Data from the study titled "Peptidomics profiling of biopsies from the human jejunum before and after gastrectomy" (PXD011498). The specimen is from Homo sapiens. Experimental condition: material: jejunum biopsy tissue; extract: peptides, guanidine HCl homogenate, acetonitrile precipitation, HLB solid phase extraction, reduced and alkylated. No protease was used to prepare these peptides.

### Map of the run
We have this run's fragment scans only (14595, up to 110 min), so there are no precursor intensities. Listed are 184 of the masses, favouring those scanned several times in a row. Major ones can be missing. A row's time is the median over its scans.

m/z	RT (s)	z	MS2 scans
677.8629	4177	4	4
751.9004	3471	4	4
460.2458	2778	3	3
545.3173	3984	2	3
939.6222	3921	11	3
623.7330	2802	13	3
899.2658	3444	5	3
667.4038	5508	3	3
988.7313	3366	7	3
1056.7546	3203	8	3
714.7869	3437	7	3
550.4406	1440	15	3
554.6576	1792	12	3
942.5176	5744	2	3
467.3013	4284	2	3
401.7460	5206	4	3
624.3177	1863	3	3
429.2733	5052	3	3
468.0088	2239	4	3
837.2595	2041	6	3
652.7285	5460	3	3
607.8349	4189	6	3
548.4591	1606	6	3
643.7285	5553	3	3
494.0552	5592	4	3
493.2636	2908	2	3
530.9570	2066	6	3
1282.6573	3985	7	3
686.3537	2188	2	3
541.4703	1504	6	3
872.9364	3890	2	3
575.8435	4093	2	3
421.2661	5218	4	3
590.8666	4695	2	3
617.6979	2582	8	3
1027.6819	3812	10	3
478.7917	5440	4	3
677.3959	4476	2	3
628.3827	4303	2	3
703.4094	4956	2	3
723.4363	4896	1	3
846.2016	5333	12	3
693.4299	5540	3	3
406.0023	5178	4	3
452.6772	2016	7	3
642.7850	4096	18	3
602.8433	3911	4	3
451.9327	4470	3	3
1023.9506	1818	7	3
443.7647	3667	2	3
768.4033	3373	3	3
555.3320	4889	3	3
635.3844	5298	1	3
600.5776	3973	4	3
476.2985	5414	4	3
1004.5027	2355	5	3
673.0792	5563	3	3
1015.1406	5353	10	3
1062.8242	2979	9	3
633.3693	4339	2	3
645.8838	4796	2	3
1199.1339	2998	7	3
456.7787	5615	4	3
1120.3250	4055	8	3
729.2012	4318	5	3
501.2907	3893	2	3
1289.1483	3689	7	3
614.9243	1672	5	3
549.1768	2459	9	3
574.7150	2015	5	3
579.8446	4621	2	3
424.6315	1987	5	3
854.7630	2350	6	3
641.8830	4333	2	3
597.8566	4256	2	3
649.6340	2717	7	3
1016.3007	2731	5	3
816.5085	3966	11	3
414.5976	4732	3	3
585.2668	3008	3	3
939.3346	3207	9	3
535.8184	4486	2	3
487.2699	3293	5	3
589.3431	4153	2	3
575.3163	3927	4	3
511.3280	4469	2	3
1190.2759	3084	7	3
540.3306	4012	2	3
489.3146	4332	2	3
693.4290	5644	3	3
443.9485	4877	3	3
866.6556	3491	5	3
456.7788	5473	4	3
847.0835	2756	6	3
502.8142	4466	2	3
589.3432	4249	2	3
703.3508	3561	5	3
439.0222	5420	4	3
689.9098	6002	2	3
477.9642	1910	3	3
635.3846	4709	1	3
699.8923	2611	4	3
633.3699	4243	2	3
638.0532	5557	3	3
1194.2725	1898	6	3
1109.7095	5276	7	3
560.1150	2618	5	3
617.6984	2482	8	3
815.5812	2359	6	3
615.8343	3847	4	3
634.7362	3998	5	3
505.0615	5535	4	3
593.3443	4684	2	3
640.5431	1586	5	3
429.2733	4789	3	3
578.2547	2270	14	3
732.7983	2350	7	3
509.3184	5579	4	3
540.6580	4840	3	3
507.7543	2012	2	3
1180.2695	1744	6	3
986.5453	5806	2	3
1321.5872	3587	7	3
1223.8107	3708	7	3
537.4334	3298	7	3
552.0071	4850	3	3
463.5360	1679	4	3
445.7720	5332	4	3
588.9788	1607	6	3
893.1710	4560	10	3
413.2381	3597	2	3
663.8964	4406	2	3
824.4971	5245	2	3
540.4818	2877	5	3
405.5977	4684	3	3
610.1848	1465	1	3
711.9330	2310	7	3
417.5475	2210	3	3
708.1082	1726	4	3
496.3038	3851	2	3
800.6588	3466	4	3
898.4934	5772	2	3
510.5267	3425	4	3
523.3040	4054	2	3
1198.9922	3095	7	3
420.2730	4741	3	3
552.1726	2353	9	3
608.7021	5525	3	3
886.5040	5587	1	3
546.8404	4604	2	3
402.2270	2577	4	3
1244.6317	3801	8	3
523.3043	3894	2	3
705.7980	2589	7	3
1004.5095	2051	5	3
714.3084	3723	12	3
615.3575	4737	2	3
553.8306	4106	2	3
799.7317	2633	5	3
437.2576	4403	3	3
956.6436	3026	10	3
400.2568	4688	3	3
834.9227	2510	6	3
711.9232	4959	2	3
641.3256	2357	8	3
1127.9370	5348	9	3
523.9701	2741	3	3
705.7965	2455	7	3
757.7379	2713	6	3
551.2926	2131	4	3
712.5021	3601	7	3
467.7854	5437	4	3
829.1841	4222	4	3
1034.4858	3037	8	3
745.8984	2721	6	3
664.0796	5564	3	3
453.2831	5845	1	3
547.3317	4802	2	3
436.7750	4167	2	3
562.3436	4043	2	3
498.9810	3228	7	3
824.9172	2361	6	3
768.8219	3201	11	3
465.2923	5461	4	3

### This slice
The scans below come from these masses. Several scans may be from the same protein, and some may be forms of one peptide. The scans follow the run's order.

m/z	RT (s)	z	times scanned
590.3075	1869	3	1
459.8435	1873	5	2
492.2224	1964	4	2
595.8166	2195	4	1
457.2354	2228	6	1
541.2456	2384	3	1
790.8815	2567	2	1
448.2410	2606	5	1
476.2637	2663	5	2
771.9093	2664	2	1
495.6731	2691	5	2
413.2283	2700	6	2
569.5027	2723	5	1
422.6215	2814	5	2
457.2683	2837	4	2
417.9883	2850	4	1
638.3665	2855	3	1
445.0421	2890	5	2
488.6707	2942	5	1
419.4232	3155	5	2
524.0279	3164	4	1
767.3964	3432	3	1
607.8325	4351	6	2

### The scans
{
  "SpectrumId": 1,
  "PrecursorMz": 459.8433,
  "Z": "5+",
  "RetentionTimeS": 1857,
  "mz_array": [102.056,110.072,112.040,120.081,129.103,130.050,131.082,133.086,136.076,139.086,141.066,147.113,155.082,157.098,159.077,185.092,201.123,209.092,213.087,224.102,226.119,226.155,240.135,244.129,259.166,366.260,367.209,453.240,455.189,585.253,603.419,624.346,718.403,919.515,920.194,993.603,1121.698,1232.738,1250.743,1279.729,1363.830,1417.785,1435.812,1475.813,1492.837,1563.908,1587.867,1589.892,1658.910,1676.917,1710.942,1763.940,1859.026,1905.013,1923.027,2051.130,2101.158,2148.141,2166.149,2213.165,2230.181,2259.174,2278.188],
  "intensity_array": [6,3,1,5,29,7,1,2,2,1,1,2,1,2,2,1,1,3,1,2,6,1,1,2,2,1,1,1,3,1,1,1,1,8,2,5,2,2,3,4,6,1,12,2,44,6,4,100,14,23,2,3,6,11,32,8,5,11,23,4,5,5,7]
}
Peptide matches:
1. (ac)-SDKPDM(ox)AEIEKFDKSKLKK: 0.99
Source protein: Thymosin beta-4 (TMSB4X, P62328)
Peak assignments: y16 at 1923.027, y1-H2O at 129.103, y18 at 2166.149, y16-H2O at 1905.013, y18-H2O at 2148.141, y17 at 2051.130, b1 at 130.050, a1 at 102.056, y16-CH4SO at 1859.026, y11 at 1363.830, y13 at 1563.908, imm. F at 120.081, y8 at 993.603, y10 at 1250.743, y9 at 1121.698, y1 at 147.113, y10-H2O at 1232.738, y14 at 1710.942, b5 at 585.253, y5 at 603.419, y6++ at 366.260

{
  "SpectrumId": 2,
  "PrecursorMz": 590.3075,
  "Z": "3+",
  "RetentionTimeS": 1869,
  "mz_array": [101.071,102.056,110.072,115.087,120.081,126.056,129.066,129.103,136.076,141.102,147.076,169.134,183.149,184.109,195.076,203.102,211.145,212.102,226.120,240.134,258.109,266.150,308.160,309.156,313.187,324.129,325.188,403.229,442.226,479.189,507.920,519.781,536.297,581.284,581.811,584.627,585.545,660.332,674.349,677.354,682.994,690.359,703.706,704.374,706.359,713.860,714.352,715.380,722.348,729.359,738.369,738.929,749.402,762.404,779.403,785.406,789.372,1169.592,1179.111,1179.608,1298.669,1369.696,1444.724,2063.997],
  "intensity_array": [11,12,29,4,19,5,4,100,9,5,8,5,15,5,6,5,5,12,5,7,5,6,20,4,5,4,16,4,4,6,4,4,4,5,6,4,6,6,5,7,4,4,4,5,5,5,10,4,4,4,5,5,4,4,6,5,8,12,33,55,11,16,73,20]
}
Peptide matches:
1. NPLPSKETIEQEKQAG: 0.90
Source protein: Thymosin beta-4 (TMSB4X, P62328)
Peak assignments: y13 at 1444.724, b3-NH3 at 308.160, b3 at 325.188, imm. E at 102.056, b2 at 212.102, imm. Q at 101.071, y13-NH3++ at 714.352, y7 at 789.372, y2 at 147.076, y6 at 660.332, y14++ at 779.403, b2-NH3 at 195.076, y12++ at 674.349, a2 at 184.109, y3-NH3 at 258.109, y13-H2O++ at 713.860, int PSK at 313.187, y4 at 403.229, int PSKE at 442.226, y2-H2O at 129.066, precursor-NH3+++ at 584.627

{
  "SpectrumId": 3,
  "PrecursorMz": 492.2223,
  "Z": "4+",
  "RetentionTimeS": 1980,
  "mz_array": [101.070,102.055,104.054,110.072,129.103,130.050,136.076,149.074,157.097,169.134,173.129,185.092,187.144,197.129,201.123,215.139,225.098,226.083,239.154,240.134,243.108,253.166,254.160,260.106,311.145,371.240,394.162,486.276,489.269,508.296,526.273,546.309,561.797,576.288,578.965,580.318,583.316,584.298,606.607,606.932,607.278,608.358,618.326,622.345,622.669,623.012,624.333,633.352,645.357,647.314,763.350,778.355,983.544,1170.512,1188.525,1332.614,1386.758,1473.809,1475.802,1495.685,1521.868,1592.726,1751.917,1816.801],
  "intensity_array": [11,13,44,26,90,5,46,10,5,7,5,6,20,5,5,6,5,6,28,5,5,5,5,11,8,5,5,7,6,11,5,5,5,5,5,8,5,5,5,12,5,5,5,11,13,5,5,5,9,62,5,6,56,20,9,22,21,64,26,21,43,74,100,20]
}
Peptide matches:
1. MQNPYSRHSSMPRPDY: 0.90
Source protein: Mucin-13 (MUC13, Q9H3R2)
Peak assignments: y13 at 1592.726, y5 at 647.314, imm. Y at 136.076, imm. M at 104.054, imm. H at 110.072, y11 at 1332.614, y12 at 1495.685, b10-H2O at 1170.512, imm. Q at 101.070, b2 at 260.106, b10 at 1188.525, y6 at 778.355, y3 at 394.162

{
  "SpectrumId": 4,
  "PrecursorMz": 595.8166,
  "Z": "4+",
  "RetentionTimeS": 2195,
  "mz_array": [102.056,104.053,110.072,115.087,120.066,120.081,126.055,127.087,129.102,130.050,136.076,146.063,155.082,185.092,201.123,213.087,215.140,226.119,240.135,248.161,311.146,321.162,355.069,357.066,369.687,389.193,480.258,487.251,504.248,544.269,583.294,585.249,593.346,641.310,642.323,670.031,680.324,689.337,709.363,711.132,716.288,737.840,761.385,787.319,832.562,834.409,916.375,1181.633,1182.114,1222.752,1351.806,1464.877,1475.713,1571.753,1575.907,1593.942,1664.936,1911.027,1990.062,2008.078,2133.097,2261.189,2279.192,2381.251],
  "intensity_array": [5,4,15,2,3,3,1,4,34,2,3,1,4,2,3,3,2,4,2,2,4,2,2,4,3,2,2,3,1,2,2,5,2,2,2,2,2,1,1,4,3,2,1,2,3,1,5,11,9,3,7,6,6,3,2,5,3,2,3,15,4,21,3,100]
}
Compared with scan 1, the neutral mass is about 85.06 Da heavier. Recurring here: that scan's b1 and b5. Moved by the same mass: that scan's y16 to 2008.078 (y17 here).
Peptide matches:
1. (ac)-SDKPDMAEIEKFDKSKLKKT: 0.99
Source protein: Thymosin beta-4 (TMSB4X, P62328)
Peak assignments: b19 at 2261.189, y17 at 2008.078, y11 at 1351.806, y12 at 1464.877, a1 at 102.056, b5 at 585.249, b8 at 916.375, y13 at 1593.942, imm. M at 104.053, b18 at 2133.097, y17-H2O at 1990.062, y10 at 1222.752, b6 at 716.288, imm. F at 120.081, y7 at 832.562, y1 at 120.066, y14 at 1664.936, y16 at 1911.027, y13-H2O at 1575.907, y2 at 248.161, b7 at 787.319, y17+++ at 670.031, b1 at 130.050

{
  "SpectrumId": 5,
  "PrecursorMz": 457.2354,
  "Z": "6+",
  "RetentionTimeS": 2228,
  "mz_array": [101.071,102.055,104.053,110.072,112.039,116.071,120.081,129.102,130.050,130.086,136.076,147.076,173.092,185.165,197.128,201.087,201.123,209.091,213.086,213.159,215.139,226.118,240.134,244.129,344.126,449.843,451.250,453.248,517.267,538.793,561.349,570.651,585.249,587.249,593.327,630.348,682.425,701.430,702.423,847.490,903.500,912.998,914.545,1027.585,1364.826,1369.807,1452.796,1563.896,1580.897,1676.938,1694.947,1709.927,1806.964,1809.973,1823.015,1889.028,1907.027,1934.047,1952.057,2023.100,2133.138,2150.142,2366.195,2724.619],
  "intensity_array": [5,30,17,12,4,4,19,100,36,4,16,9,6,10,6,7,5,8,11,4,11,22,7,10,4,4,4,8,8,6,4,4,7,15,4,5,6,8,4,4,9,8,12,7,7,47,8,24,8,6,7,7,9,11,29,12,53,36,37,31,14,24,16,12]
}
Compared with scan 4, this peptide measures about 358.13 Da heavier. Recurring here: that scan's b1 and b5. Shifted by that mass: scan 4's y10 to 1580.897 (y13 here), y11 to 1709.927 (y14 here), y12 to 1823.015 (y15 here), y13 to 1952.057 (y16 here), y14 to 2023.100 (y17 here).
Peptide matches:
1. (ac)-SDKPDMAEIEKFDKSKLKKTETQ: 0.80
2. SDK(ac)PDMAEIEKFDKSKLKKTETQ: 0.10
Source protein: Thymosin beta-4 (TMSB4X, P62328)
Peak assignments for the first candidate: y16 at 1952.057, b1 at 130.050, y16-H2O at 1934.047, y17 at 2023.100, a1 at 102.055, y15 at 1823.015, imm. F at 120.081, imm. M at 104.053, y20 at 2366.195, y1 at 147.076, y15-NH3++ at 903.500, y13 at 1580.897, y12 at 1452.796, b5 at 585.249, y14 at 1709.927, imm. Q at 101.071, y7 at 847.490, y14+++ at 570.651, int PDM at 344.126

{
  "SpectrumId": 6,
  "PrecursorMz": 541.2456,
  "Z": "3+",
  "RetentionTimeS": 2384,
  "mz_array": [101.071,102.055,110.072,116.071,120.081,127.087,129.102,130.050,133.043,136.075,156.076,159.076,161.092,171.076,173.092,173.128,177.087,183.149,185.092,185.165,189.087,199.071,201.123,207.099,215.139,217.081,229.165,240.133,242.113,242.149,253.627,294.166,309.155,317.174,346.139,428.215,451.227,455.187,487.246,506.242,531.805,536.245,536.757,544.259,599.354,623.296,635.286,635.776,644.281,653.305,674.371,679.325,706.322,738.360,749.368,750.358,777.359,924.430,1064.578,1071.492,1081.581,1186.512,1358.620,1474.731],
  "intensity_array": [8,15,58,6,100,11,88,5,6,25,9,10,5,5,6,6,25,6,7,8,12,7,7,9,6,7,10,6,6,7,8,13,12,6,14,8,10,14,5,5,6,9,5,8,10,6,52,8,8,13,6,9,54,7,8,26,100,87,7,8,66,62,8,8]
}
Peptide matches:
1. RHPDEAAFFDTASTG: 0.99
Source protein: Fibrinogen alpha chain (FGA, P02671)
Peak assignments: b7 at 777.359, imm. F at 120.081, b8 at 924.430, b10 at 1186.512, imm. H at 110.072, b6 at 706.322, b5 at 635.286, y2 at 177.087, imm. E at 102.055, b2 at 294.166, int ST at 189.087, y2-H2O at 159.076, b9++ at 536.245, b9 at 1071.492, b12 at 1358.620, a7 at 749.368, b4++ at 253.627, b11++ at 644.281, b11-NH3++ at 635.776, int DT-H2O at 199.071, int DT at 217.081, int TA at 173.092, b4 at 506.242, int ST-CO at 161.092, int ST-H2O at 171.076

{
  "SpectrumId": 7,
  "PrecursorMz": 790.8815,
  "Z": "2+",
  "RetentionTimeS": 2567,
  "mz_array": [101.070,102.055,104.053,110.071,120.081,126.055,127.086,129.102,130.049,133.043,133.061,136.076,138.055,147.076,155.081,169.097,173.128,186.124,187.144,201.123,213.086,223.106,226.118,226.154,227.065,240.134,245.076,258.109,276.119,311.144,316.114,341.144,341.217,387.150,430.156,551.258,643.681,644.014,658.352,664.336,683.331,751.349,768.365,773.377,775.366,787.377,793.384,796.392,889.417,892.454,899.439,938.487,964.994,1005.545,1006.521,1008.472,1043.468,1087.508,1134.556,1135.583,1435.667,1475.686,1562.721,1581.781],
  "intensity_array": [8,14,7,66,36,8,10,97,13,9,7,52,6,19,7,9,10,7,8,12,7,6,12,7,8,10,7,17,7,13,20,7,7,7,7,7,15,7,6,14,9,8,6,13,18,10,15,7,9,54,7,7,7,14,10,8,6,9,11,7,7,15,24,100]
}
Peptide matches:
1. LGEHNIEVLEGNEQ: 0.99
Source protein: Trypsin-2 (PRSS2, P07478) (or a close relative)
Peak assignments: imm. H at 110.071, b8 at 892.454, y1 at 147.076, b7-H2O at 775.366, y2-H2O at 258.109, b7 at 793.384, imm. E at 102.055, b6 at 664.336, b9 at 1005.545, y1-NH3 at 130.049, imm. Q at 101.070, y2 at 276.119, b5 at 551.258, y4-NH3 at 430.156

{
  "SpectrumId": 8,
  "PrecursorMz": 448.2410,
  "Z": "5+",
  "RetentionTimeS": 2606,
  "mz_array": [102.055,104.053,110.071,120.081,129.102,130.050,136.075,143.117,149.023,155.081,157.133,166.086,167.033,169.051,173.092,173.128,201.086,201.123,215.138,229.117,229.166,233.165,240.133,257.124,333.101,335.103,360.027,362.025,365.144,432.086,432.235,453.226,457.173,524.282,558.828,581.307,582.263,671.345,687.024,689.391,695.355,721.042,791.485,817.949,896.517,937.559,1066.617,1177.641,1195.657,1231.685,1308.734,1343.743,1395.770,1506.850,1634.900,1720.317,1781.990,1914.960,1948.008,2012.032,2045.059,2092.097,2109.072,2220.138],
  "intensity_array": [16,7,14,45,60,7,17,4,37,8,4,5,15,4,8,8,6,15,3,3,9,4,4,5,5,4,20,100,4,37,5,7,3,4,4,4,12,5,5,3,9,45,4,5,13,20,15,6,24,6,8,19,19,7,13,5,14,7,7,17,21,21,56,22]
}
Peptide matches:
1. KPPM(ox)DEKSLEEARKIFRF: 0.98
Source protein: Glutathione S-transferase A1 (GSTA1, P08263) (or a close relative)
Peak assignments: y17 at 2109.072, imm. F at 120.081, y9 at 1195.657, y7 at 937.559, y11 at 1395.770, y16 at 2012.032, imm. E at 102.055, y8 at 1066.617, y13-H2O at 1634.900, y10 at 1308.734, y12-NH3 at 1506.850, y15 at 1914.960, imm. M at 104.053, y9-H2O at 1177.641, y1 at 166.086, y13-H2O++ at 817.949, y16+++ at 671.345, int PPM(ox)D at 457.173, y11-H2O++ at 689.391

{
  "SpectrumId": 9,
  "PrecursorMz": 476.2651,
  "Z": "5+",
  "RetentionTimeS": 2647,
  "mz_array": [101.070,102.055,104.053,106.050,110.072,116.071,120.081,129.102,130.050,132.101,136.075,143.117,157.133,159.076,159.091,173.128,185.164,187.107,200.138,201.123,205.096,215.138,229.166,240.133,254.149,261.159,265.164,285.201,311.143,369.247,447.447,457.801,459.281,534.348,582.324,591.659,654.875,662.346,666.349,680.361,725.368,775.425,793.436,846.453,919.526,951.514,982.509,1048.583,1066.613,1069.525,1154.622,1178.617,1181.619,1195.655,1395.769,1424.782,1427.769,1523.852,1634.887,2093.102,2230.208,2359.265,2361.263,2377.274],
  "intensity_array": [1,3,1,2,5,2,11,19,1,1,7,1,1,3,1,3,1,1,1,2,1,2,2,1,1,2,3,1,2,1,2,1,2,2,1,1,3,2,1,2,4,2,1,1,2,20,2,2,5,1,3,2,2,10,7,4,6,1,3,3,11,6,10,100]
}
Compared with scan 8, this peptide measures about 140.12 Da heavier. The peaks in common include that scan's y8, y9 and y11.
Peptide matches:
1. RKPPMDEKSLEEARKIFRF: 0.90
Source protein: Glutathione S-transferase A1 (GSTA1, P08263) (or a close relative)
Peak assignments: precursor at 2377.274, imm. F at 120.081, y9 at 1195.655, y11 at 1395.769, y8 at 1066.613, b6 at 725.368, y10++ at 654.875, y13-H2O at 1634.887, imm. E at 102.055, y17 at 2093.102, b8 at 982.509, y9-NH3 at 1178.617, imm. M at 104.053, y12 at 1523.852, b9 at 1069.525, b2 at 285.201

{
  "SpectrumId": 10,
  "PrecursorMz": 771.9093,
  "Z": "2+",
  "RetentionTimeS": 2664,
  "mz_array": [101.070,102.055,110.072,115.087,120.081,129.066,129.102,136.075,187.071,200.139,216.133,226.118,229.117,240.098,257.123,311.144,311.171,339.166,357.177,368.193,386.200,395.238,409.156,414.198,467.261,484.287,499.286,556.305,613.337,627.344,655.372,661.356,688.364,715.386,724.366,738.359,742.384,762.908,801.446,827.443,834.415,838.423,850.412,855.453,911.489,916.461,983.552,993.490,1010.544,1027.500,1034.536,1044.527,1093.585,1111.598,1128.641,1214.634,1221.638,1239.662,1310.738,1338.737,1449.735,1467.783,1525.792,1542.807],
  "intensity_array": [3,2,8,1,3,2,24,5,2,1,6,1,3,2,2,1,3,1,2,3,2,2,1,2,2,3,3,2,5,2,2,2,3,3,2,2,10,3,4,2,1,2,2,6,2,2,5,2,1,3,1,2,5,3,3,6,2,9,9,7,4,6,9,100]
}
Peptide matches:
1. (ac)-ASKGLQDLKQQVEG: 0.99
Source protein: Adipogenesis regulatory factor (ADIRF, Q15847)
Peak assignments: precursor at 1542.807, b7 at 742.384, a12 at 1310.738, b11 at 1239.662, b12 at 1338.737, y11 at 1214.634, b8 at 855.453, b13 at 1467.783, b10-H2O at 1093.585, b9 at 983.552, y7 at 801.446, precursor-H2O++ at 762.908, y6 at 688.364, b5 at 499.286, y9-NH3 at 1027.500, int KQQV at 484.287, b4-H2O at 368.193, imm. Q at 101.070, b10 at 1111.598, y13++ at 715.386, b3-H2O at 311.171, y2-H2O at 187.071, b6 at 627.344, b4 at 386.200, b11-H2O at 1221.638, y8 at 916.461, imm. E at 102.055, b7-H2O at 724.366, y9 at 1044.527, y4-H2O at 414.198, b8-NH3 at 838.423, b12-NH3++ at 661.356, int LQD at 357.177, b10++ at 556.305

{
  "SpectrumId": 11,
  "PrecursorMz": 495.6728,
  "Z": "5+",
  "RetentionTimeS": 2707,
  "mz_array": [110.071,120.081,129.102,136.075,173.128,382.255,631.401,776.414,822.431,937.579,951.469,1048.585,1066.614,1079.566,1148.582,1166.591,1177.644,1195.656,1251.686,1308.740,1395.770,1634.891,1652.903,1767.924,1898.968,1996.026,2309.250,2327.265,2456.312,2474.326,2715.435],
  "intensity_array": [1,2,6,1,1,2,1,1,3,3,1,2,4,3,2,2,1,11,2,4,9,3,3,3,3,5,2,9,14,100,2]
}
Compared with scan 9, the neutral mass is about 97.04 Da heavier. The peaks in common include that scan's y8, y9 and y11. Shifted by that mass: that scan's b8 to 1079.566 (b9 here).
Peptide matches:
1. PRKPPMDEKSLEEARKIFRF: 0.99
Source protein: Glutathione S-transferase A1 (GSTA1, P08263)
Peak assignments: precursor at 2474.326, y9 at 1195.656, y11 at 1395.770, y16 at 1996.026, y8 at 1066.614, y10 at 1308.740, b9 at 1079.566, y14 at 1767.924, y7 at 937.579, y13-H2O at 1634.891, b7 at 822.431, y15 at 1898.968, y13 at 1652.903, imm. F at 120.081, b10 at 1166.591, b19 at 2309.250, b10-H2O at 1148.582, b3 at 382.255, y9-H2O at 1177.644, b8 at 951.469

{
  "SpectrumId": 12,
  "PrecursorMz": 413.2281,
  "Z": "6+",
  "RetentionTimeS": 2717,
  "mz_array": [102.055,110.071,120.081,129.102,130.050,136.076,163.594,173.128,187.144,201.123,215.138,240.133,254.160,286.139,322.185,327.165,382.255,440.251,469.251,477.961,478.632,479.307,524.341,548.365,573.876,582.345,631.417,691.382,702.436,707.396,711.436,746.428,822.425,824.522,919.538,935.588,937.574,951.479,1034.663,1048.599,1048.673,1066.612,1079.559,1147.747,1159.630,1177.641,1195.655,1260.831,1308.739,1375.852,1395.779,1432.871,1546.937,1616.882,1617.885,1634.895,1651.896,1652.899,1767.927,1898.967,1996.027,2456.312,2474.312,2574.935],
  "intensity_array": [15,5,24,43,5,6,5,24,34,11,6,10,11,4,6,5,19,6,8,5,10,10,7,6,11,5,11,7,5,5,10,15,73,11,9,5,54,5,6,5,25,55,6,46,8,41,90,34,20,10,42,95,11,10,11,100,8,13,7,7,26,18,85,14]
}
Same neutral mass as scan 11, at another charge and at about the same time. The peaks in common include scan 11's y8, y9, y10, y11, y13, y14, y15 and y16.
Peptide matches:
1. PRKPPMDEKSLEEARKIFRF: 0.98
Source protein: Glutathione S-transferase A1 (GSTA1, P08263)
Peak assignments: y13-H2O at 1634.895, y9 at 1195.655, precursor at 2474.312, b7 at 822.425, y8 at 1066.612, y7 at 937.574, y11 at 1395.779, y9-H2O at 1177.641, y16 at 1996.027, imm. F at 120.081, int SL-CO at 173.128, y10 at 1308.739, b3 at 382.255, imm. E at 102.055, y13 at 1652.899, b2 at 254.160, int SL at 201.123, b4 at 479.307, y3 at 469.251, y15 at 1898.967, y14 at 1767.927, b9 at 1079.559, y2 at 322.185, b8 at 951.479, b6 at 707.396, y4 at 582.345, y8-H2O at 1048.599

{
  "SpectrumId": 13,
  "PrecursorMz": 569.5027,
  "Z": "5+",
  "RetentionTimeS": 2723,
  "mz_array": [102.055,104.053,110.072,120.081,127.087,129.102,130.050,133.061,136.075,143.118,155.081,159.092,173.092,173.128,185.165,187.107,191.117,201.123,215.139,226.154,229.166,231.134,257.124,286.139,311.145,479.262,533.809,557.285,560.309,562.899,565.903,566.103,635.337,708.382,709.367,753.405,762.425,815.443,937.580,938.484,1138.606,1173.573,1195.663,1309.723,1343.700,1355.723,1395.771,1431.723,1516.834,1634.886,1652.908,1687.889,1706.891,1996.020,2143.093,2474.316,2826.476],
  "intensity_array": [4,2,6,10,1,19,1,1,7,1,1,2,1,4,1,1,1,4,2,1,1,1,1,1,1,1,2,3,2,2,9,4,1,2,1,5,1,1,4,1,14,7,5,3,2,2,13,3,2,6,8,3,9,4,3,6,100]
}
Compared with scan 11, this peptide measures about 369.15 Da heavier. Recurring here: that scan's y7, y9, y11, y13 and y16.
Peptide matches:
1. QPGSPRKPPMDEKSLEEARKIFRF: 0.90
Source protein: Glutathione S-transferase A1 (GSTA1, P08263)
Peak assignments: y11 at 1395.771, imm. F at 120.081, precursor-H2O^5 at 565.903, y13 at 1652.908, b11-H2O at 1173.573, y13-H2O at 1634.886, y20 at 2474.316, y9 at 1195.663, y16 at 1996.020, precursor-NH3^5 at 566.103, y7 at 937.580, imm. E at 102.055, y22++ at 1309.723, b13-NH3 at 1431.723, imm. M at 104.053, y8++ at 533.809, y12++ at 762.425

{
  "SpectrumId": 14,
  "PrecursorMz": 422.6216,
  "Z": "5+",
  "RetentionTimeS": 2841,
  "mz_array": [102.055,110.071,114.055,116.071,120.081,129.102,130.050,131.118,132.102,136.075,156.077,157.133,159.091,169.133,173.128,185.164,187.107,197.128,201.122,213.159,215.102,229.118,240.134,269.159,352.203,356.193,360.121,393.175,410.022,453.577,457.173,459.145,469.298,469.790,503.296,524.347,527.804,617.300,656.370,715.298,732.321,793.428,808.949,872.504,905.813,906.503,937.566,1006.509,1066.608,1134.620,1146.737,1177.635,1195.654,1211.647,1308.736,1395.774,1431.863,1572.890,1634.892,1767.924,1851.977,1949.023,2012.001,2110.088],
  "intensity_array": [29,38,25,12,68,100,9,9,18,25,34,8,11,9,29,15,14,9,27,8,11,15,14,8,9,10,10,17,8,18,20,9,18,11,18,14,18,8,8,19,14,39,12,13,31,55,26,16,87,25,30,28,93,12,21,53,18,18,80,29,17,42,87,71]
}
Relative to scan 8, the neutral mass is about 128.10 Da lighter. Recurring here: that scan's y7, y8, y9, y10, y11 and y16.
Peptide matches:
1. PPM(ox)DEKSLEEARKIFRF: 0.98
Source protein: Glutathione S-transferase A1 (GSTA1, P08263) (or a close relative)
Peak assignments: y9 at 1195.654, y8 at 1066.608, y16 at 2012.001, y13-H2O at 1634.892, imm. F at 120.081, y11 at 1395.774, imm. E at 102.055, y14 at 1767.924, y9-H2O at 1177.635, y7 at 937.566, y10 at 1308.736, b4 at 457.173, b4-CH4SO at 393.175, y16++ at 1006.509, int PM(ox)D at 360.121

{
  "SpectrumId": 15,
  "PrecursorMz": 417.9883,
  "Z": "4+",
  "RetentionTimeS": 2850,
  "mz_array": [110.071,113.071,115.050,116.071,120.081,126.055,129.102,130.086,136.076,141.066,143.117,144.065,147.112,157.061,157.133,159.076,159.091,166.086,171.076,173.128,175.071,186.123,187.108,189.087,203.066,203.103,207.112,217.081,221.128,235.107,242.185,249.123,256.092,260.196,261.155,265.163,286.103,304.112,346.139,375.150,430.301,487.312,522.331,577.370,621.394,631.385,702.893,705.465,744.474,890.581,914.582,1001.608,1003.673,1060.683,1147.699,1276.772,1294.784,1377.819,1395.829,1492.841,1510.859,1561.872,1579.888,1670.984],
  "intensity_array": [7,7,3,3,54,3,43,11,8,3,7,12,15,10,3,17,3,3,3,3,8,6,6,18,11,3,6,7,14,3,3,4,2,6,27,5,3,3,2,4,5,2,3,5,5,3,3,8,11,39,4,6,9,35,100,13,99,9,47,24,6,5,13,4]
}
Peptide matches:
1. ASDTFSGIGKKFGLLK: 0.99
Source protein: Adipogenesis regulatory factor (ADIRF, Q15847)
Peak assignments: y12 at 1294.784, imm. F at 120.081, y13 at 1395.829, y1-H2O at 129.102, y8 at 890.581, y10 at 1060.683, y14-H2O at 1492.841, int DT-CO at 189.087, b2 at 159.076, y1 at 147.112, int TF-CO at 221.128, y15-H2O at 1579.888, y12-H2O at 1276.772, y1-NH3 at 130.086, int SD at 203.066, y9 at 1003.673, y13-H2O at 1377.819, int SD-CO at 175.071, y6 at 705.465, int DT at 217.081, y14 at 1510.859, int GK at 186.123, int FS-CO at 207.112, y2 at 260.196, y5 at 577.370, y4 at 430.301, int TF at 249.123, b4 at 375.150, int SDT at 304.112, int SDT-H2O at 286.103, int FS at 235.107, b2-H2O at 141.066, y2-H2O at 242.185, y10-NH3++ at 522.331, b3-H2O at 256.092

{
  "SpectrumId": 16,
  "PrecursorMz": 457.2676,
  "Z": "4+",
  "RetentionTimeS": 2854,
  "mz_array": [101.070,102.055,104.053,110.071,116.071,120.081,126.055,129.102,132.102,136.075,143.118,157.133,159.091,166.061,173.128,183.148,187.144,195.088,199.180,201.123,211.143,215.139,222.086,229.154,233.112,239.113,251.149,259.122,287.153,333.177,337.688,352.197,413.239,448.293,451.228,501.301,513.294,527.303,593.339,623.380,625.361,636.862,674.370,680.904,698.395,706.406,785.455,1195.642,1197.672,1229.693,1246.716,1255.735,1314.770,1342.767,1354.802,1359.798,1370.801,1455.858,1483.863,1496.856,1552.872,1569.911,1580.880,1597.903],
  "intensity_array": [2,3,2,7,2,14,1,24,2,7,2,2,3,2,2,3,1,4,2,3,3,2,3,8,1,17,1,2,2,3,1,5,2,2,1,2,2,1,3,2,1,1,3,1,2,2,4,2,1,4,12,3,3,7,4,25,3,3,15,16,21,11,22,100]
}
Peptide matches:
1. THILQWLKRVHANPL: 0.90
Source protein: Apolipoprotein B-100 (APOB, P04114)
Peak assignments: b13 at 1597.903, b13-NH3 at 1580.880, b2 at 239.113, b12 at 1483.863, a13 at 1569.911, y2 at 229.154, imm. H at 110.071, b3 at 352.197, b5 at 593.339, imm. W at 159.091, a12 at 1455.858, y2-H2O at 211.143, imm. Q at 101.070, y1 at 132.102, int HI at 251.149

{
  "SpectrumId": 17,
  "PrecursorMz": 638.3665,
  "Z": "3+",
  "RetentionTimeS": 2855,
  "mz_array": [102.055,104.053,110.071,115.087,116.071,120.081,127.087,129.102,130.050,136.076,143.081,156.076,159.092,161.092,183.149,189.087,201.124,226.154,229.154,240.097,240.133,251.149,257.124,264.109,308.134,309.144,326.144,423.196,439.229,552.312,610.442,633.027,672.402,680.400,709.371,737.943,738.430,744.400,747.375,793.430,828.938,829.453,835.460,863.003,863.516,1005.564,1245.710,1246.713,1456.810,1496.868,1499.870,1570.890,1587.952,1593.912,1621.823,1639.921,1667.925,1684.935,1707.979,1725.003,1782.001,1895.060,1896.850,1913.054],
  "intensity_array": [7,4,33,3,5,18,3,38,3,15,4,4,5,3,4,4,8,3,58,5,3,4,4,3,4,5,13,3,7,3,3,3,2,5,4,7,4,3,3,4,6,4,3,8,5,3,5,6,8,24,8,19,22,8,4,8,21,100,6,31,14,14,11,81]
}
Compared with scan 16, this peptide measures about 87.04 Da heavier. The peaks in common include scan 16's y2. Shifted by that mass: that scan's b2 to 326.144 (b3 here), b3 to 439.229 (b4 here), b12 to 1570.890 (b13 here), b13 to 1684.935 (b14 here).
Peptide matches:
1. STHILQWLKRVHANPL: 0.99
Source protein: Apolipoprotein B-100 (APOB, P04114)
Peak assignments: b14 at 1684.935, y2 at 229.154, imm. H at 110.071, y14 at 1725.003, y13 at 1587.952, b14-NH3 at 1667.925, b13 at 1570.890, b15 at 1782.001, b3 at 326.144, b12 at 1499.870, y14++ at 863.003, b4 at 439.229, y12++ at 737.943, y14-NH3 at 1707.979, b10-NH3 at 1246.713, imm. W at 159.092, b10-H2O at 1245.710, int HI at 251.149, b2 at 189.087, b3-H2O at 308.134, b5 at 552.312, a2 at 161.092

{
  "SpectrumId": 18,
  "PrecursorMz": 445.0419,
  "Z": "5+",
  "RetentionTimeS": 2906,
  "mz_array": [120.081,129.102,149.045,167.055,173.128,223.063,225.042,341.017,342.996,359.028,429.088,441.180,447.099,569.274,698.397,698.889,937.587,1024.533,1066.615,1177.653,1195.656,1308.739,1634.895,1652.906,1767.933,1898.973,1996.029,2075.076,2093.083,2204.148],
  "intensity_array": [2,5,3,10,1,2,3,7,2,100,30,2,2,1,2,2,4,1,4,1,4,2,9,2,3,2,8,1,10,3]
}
Compared with scan 8, the neutral mass is about 16.00 Da lighter. Shared peaks include that scan's y8, y9 and y10. Shifted by that mass: that scan's y15 to 1898.973, y16 to 1996.029, y17 to 2093.083.
Peptide matches:
1. KPPMDEKSLEEARKIFRF: 0.99
Source protein: Glutathione S-transferase A1 (GSTA1, P08263) (or a close relative)
Peak assignments: y17 at 2093.083, y13-H2O at 1634.895, y16 at 1996.029, y9 at 1195.656, y8 at 1066.615, y14 at 1767.933, y13 at 1652.906, y15 at 1898.973, y10 at 1308.739, imm. F at 120.081, int PPMD at 441.180, y9-H2O at 1177.653, y17-H2O at 2075.076, b5 at 569.274

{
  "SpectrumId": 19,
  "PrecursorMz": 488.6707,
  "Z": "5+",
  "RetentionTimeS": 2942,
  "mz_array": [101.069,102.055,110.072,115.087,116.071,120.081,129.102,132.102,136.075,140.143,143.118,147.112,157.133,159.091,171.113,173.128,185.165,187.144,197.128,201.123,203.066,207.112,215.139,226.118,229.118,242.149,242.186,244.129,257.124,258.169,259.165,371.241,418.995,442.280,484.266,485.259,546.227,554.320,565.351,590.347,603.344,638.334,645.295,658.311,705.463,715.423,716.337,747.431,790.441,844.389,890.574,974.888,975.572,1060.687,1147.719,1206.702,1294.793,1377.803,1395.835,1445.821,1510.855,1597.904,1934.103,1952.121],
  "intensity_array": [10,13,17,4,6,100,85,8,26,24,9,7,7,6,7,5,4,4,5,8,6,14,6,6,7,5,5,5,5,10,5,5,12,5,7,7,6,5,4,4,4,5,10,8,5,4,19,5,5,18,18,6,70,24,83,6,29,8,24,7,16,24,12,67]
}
Compared with scan 15, the neutral mass is about 770.39 Da heavier. Shared peaks include that scan's y1, y6, y8, y10, y12, y13 and y14.
Peptide matches:
1. IDKTANQASDTFSGIGKKFGLLK: 0.99
Source protein: Adipogenesis regulatory factor (ADIRF, Q15847)
Peak assignments: imm. F at 120.081, y1-H2O at 129.102, y11 at 1147.719, y12 at 1294.793, y10 at 1060.687, y13 at 1395.835, y15 at 1597.904, y8 at 890.574, y14 at 1510.855, imm. Q at 101.069, a2 at 201.123, y1 at 147.112, b2 at 229.118, y15-H2O++ at 790.441, y2-H2O at 242.186, y6 at 705.463, y3++ at 187.144

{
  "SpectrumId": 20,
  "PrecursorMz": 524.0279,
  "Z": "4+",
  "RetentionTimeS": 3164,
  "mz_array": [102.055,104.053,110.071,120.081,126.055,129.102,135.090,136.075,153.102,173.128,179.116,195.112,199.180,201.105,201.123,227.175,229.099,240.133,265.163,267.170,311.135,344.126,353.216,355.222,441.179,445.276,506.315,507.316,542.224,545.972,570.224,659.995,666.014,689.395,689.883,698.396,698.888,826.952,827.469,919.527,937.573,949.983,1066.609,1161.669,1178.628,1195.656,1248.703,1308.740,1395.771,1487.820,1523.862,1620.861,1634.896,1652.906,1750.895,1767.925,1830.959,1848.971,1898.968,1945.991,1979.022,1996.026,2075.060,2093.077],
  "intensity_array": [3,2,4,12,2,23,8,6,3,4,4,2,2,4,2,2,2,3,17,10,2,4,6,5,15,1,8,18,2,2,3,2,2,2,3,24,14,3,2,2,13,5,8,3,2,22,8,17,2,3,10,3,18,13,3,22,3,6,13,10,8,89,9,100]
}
Relative to scan 14, this peptide measures about 15.99 Da lighter. The peaks in common include that scan's y7, y8, y9, y10, y11 and y14. Shifted by that mass: that scan's b4 to 441.179, y16 to 1996.026.
Peptide matches:
1. PPMDEKSLEEARKIFRF: 0.99
Source protein: Glutathione S-transferase A1 (GSTA1, P08263) (or a close relative)
Peak assignments: precursor at 2093.077, y16 at 1996.026, y11++ at 698.396, y9 at 1195.656, y14 at 1767.925, y13-H2O at 1634.896, y10 at 1308.740, b4 at 441.179, y13 at 1652.906, y7 at 937.573, y15 at 1898.968, imm. F at 120.081, y12 at 1523.862, y8 at 1066.609, y16-NH3 at 1979.022, y15++ at 949.983, int PMD at 344.126, int PM-CO at 201.105, int SL-CO at 173.128, y13++ at 826.952, y14-NH3 at 1750.895, b5 at 570.224, imm. E at 102.055, y11-NH3++ at 689.883, y11 at 1395.771, int SL at 201.123, y9-NH3 at 1178.628, imm. M at 104.053, y16+++ at 666.014, int PM at 229.099, a5 at 542.224, b2 at 195.112

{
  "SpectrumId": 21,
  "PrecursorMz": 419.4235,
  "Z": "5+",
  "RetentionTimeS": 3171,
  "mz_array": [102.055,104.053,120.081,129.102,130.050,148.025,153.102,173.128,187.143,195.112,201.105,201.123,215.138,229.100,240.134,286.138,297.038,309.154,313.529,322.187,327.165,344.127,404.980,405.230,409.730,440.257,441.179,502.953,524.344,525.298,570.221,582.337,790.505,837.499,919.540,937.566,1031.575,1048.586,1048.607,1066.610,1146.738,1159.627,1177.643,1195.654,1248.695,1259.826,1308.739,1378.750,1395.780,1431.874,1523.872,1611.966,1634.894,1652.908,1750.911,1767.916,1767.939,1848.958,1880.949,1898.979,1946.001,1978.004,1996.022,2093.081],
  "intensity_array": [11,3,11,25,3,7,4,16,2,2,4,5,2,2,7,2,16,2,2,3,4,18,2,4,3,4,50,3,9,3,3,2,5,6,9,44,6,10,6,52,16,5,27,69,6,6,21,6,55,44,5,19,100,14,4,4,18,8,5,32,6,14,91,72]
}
The same neutral mass as scan 20, at another charge and at about the same time. Shared peaks include scan 20's y9, y10, y11, y12, y13, y14, y15 and y16.
Peptide matches:
1. PPMDEKSLEEARKIFRF: 0.99
Source protein: Glutathione S-transferase A1 (GSTA1, P08263) (or a close relative)
Peak assignments: y13-H2O at 1634.894, y16 at 1996.022, precursor at 2093.081, y9 at 1195.654, y11 at 1395.780, y8 at 1066.610, b4 at 441.179, y7 at 937.566, y15 at 1898.979, y9-H2O at 1177.643, y10 at 1308.739, int PMD at 344.127, y14 at 1767.939, int SL-CO at 173.128, y13 at 1652.908, y16-H2O at 1978.004, imm. F at 120.081, imm. E at 102.055, y11-NH3 at 1378.750, y8-H2O at 1048.607, y12 at 1523.872, int SL at 201.123, y15-H2O at 1880.949, int PM-CO at 201.105, y14-NH3 at 1750.911, y8-NH3++ at 525.298, b5 at 570.221, imm. M at 104.053, y2 at 322.187, y4 at 582.337, b2 at 195.112, int PM at 229.100

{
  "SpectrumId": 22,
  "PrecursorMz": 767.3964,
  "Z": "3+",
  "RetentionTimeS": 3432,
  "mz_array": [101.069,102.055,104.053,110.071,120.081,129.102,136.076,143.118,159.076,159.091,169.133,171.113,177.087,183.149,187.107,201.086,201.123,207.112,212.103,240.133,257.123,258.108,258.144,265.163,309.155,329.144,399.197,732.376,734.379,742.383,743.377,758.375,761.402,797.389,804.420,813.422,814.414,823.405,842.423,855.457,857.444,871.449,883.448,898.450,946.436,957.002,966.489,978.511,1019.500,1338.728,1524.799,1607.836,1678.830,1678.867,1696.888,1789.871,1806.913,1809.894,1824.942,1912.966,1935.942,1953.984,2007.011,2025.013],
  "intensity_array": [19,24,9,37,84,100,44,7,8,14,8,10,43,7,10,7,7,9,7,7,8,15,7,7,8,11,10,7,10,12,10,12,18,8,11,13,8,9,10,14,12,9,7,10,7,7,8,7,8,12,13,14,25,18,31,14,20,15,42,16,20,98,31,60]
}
Compared with scan 10, the neutral mass is about 757.36 Da heavier. Recurring here: scan 10's b7, b8 and b12.
Peptide matches:
1. (ac)-ASKGLQDLKQQVEGTAQEAVSA: 0.99
Source protein: Adipogenesis regulatory factor (ADIRF, Q15847)
Peak assignments: b18 at 1953.984, b19 at 2025.013, y2 at 177.087, b17 at 1824.942, b19-H2O at 2007.011, b16 at 1696.888, imm. E at 102.055, b17-H2O at 1806.913, imm. Q at 101.069, b16-H2O at 1678.867, precursor-H2O+++ at 761.402, int QE at 258.108, b8 at 855.457, b15-H2O at 1607.836, b14 at 1524.799, b15++ at 813.422, y8-H2O at 758.375, b7 at 742.383, b12 at 1338.728, int AQE at 329.144, b15-H2O++ at 804.420, int GL at 171.113, int VS at 187.107, y2-H2O at 159.076, int QQ at 257.123, int GL-CO at 143.118, y3-H2O at 258.144, b2 at 201.086

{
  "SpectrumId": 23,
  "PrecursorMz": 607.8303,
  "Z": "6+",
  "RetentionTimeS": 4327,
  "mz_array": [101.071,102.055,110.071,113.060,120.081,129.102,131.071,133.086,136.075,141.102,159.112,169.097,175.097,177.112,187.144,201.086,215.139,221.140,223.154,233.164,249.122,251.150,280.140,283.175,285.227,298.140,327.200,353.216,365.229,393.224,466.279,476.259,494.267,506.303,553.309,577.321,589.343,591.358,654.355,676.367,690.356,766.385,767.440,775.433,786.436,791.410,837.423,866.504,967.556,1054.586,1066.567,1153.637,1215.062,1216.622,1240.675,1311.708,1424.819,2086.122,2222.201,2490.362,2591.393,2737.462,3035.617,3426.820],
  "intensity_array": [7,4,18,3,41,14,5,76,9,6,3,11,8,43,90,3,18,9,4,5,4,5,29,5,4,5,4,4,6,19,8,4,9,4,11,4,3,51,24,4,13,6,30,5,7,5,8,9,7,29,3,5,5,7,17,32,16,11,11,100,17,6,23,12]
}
Peptide matches: none found

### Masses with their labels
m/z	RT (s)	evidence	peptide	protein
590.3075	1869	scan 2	NPLPSKETIEQEKQAG	TMSB4X
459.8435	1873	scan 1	(ac)-SDKPDM(ox)AEIEKFDKSKLKK	TMSB4X
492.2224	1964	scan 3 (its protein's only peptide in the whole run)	MQNPYSRHSSMPRPDY	MUC13 (rests on one peptide)
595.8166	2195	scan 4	(ac)-SDKPDMAEIEKFDKSKLKKT	TMSB4X
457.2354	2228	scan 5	(ac)-SDKPDMAEIEKFDKSKLKKTETQ (site uncertain)	TMSB4X
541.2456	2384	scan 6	RHPDEAAFFDTASTG	FGA
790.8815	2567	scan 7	LGEHNIEVLEGNEQ	PRSS2 (or a close relative)
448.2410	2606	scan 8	KPPM(ox)DEKSLEEARKIFRF	GSTA1 (or a close relative)
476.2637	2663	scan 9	RKPPMDEKSLEEARKIFRF	GSTA1 (or a close relative)
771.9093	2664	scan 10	(ac)-ASKGLQDLKQQVEG	ADIRF
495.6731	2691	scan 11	PRKPPMDEKSLEEARKIFRF	GSTA1
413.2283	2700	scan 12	PRKPPMDEKSLEEARKIFRF	GSTA1
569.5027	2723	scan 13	QPGSPRKPPMDEKSLEEARKIFRF	GSTA1
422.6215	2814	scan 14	PPM(ox)DEKSLEEARKIFRF	GSTA1 (or a close relative)
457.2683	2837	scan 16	THILQWLKRVHANPL	APOB
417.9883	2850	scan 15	ASDTFSGIGKKFGLLK	ADIRF
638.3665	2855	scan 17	STHILQWLKRVHANPL	APOB
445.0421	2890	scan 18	KPPMDEKSLEEARKIFRF	GSTA1 (or a close relative)
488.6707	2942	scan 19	IDKTANQASDTFSGIGKKFGLLK	ADIRF
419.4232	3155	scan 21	PPMDEKSLEEARKIFRF	GSTA1 (or a close relative)
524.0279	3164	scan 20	PPMDEKSLEEARKIFRF	GSTA1 (or a close relative)
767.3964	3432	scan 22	(ac)-ASKGLQDLKQQVEGTAQEAVSA	ADIRF
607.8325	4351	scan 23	unknown	-

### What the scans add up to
- Scans 1, 2, 4 and 5: 4 peptides of Thymosin beta-4 (TMSB4X, P62328). These scans cover residues 2-24 and 27-42 of its 44 residues.
- Scans 8, 9, 11, 12, 13, 14, 18, 20 and 21: 5 peptides of Glutathione S-transferase A1 (GSTA1, P08263). These scans cover residues 199-222 of its 222 residues. 3 of the peptides could also come from a close relative.
- Scans 10, 15, 19 and 22: 4 peptides of Adipogenesis regulatory factor (ADIRF, Q15847). These scans cover residues 2-23 and 54-76 of its 76 residues.
- Scans 16 and 17: 2 peptides of Apolipoprotein B-100 (APOB, P04114). These scans cover residues 391-406 of its 4563 residues.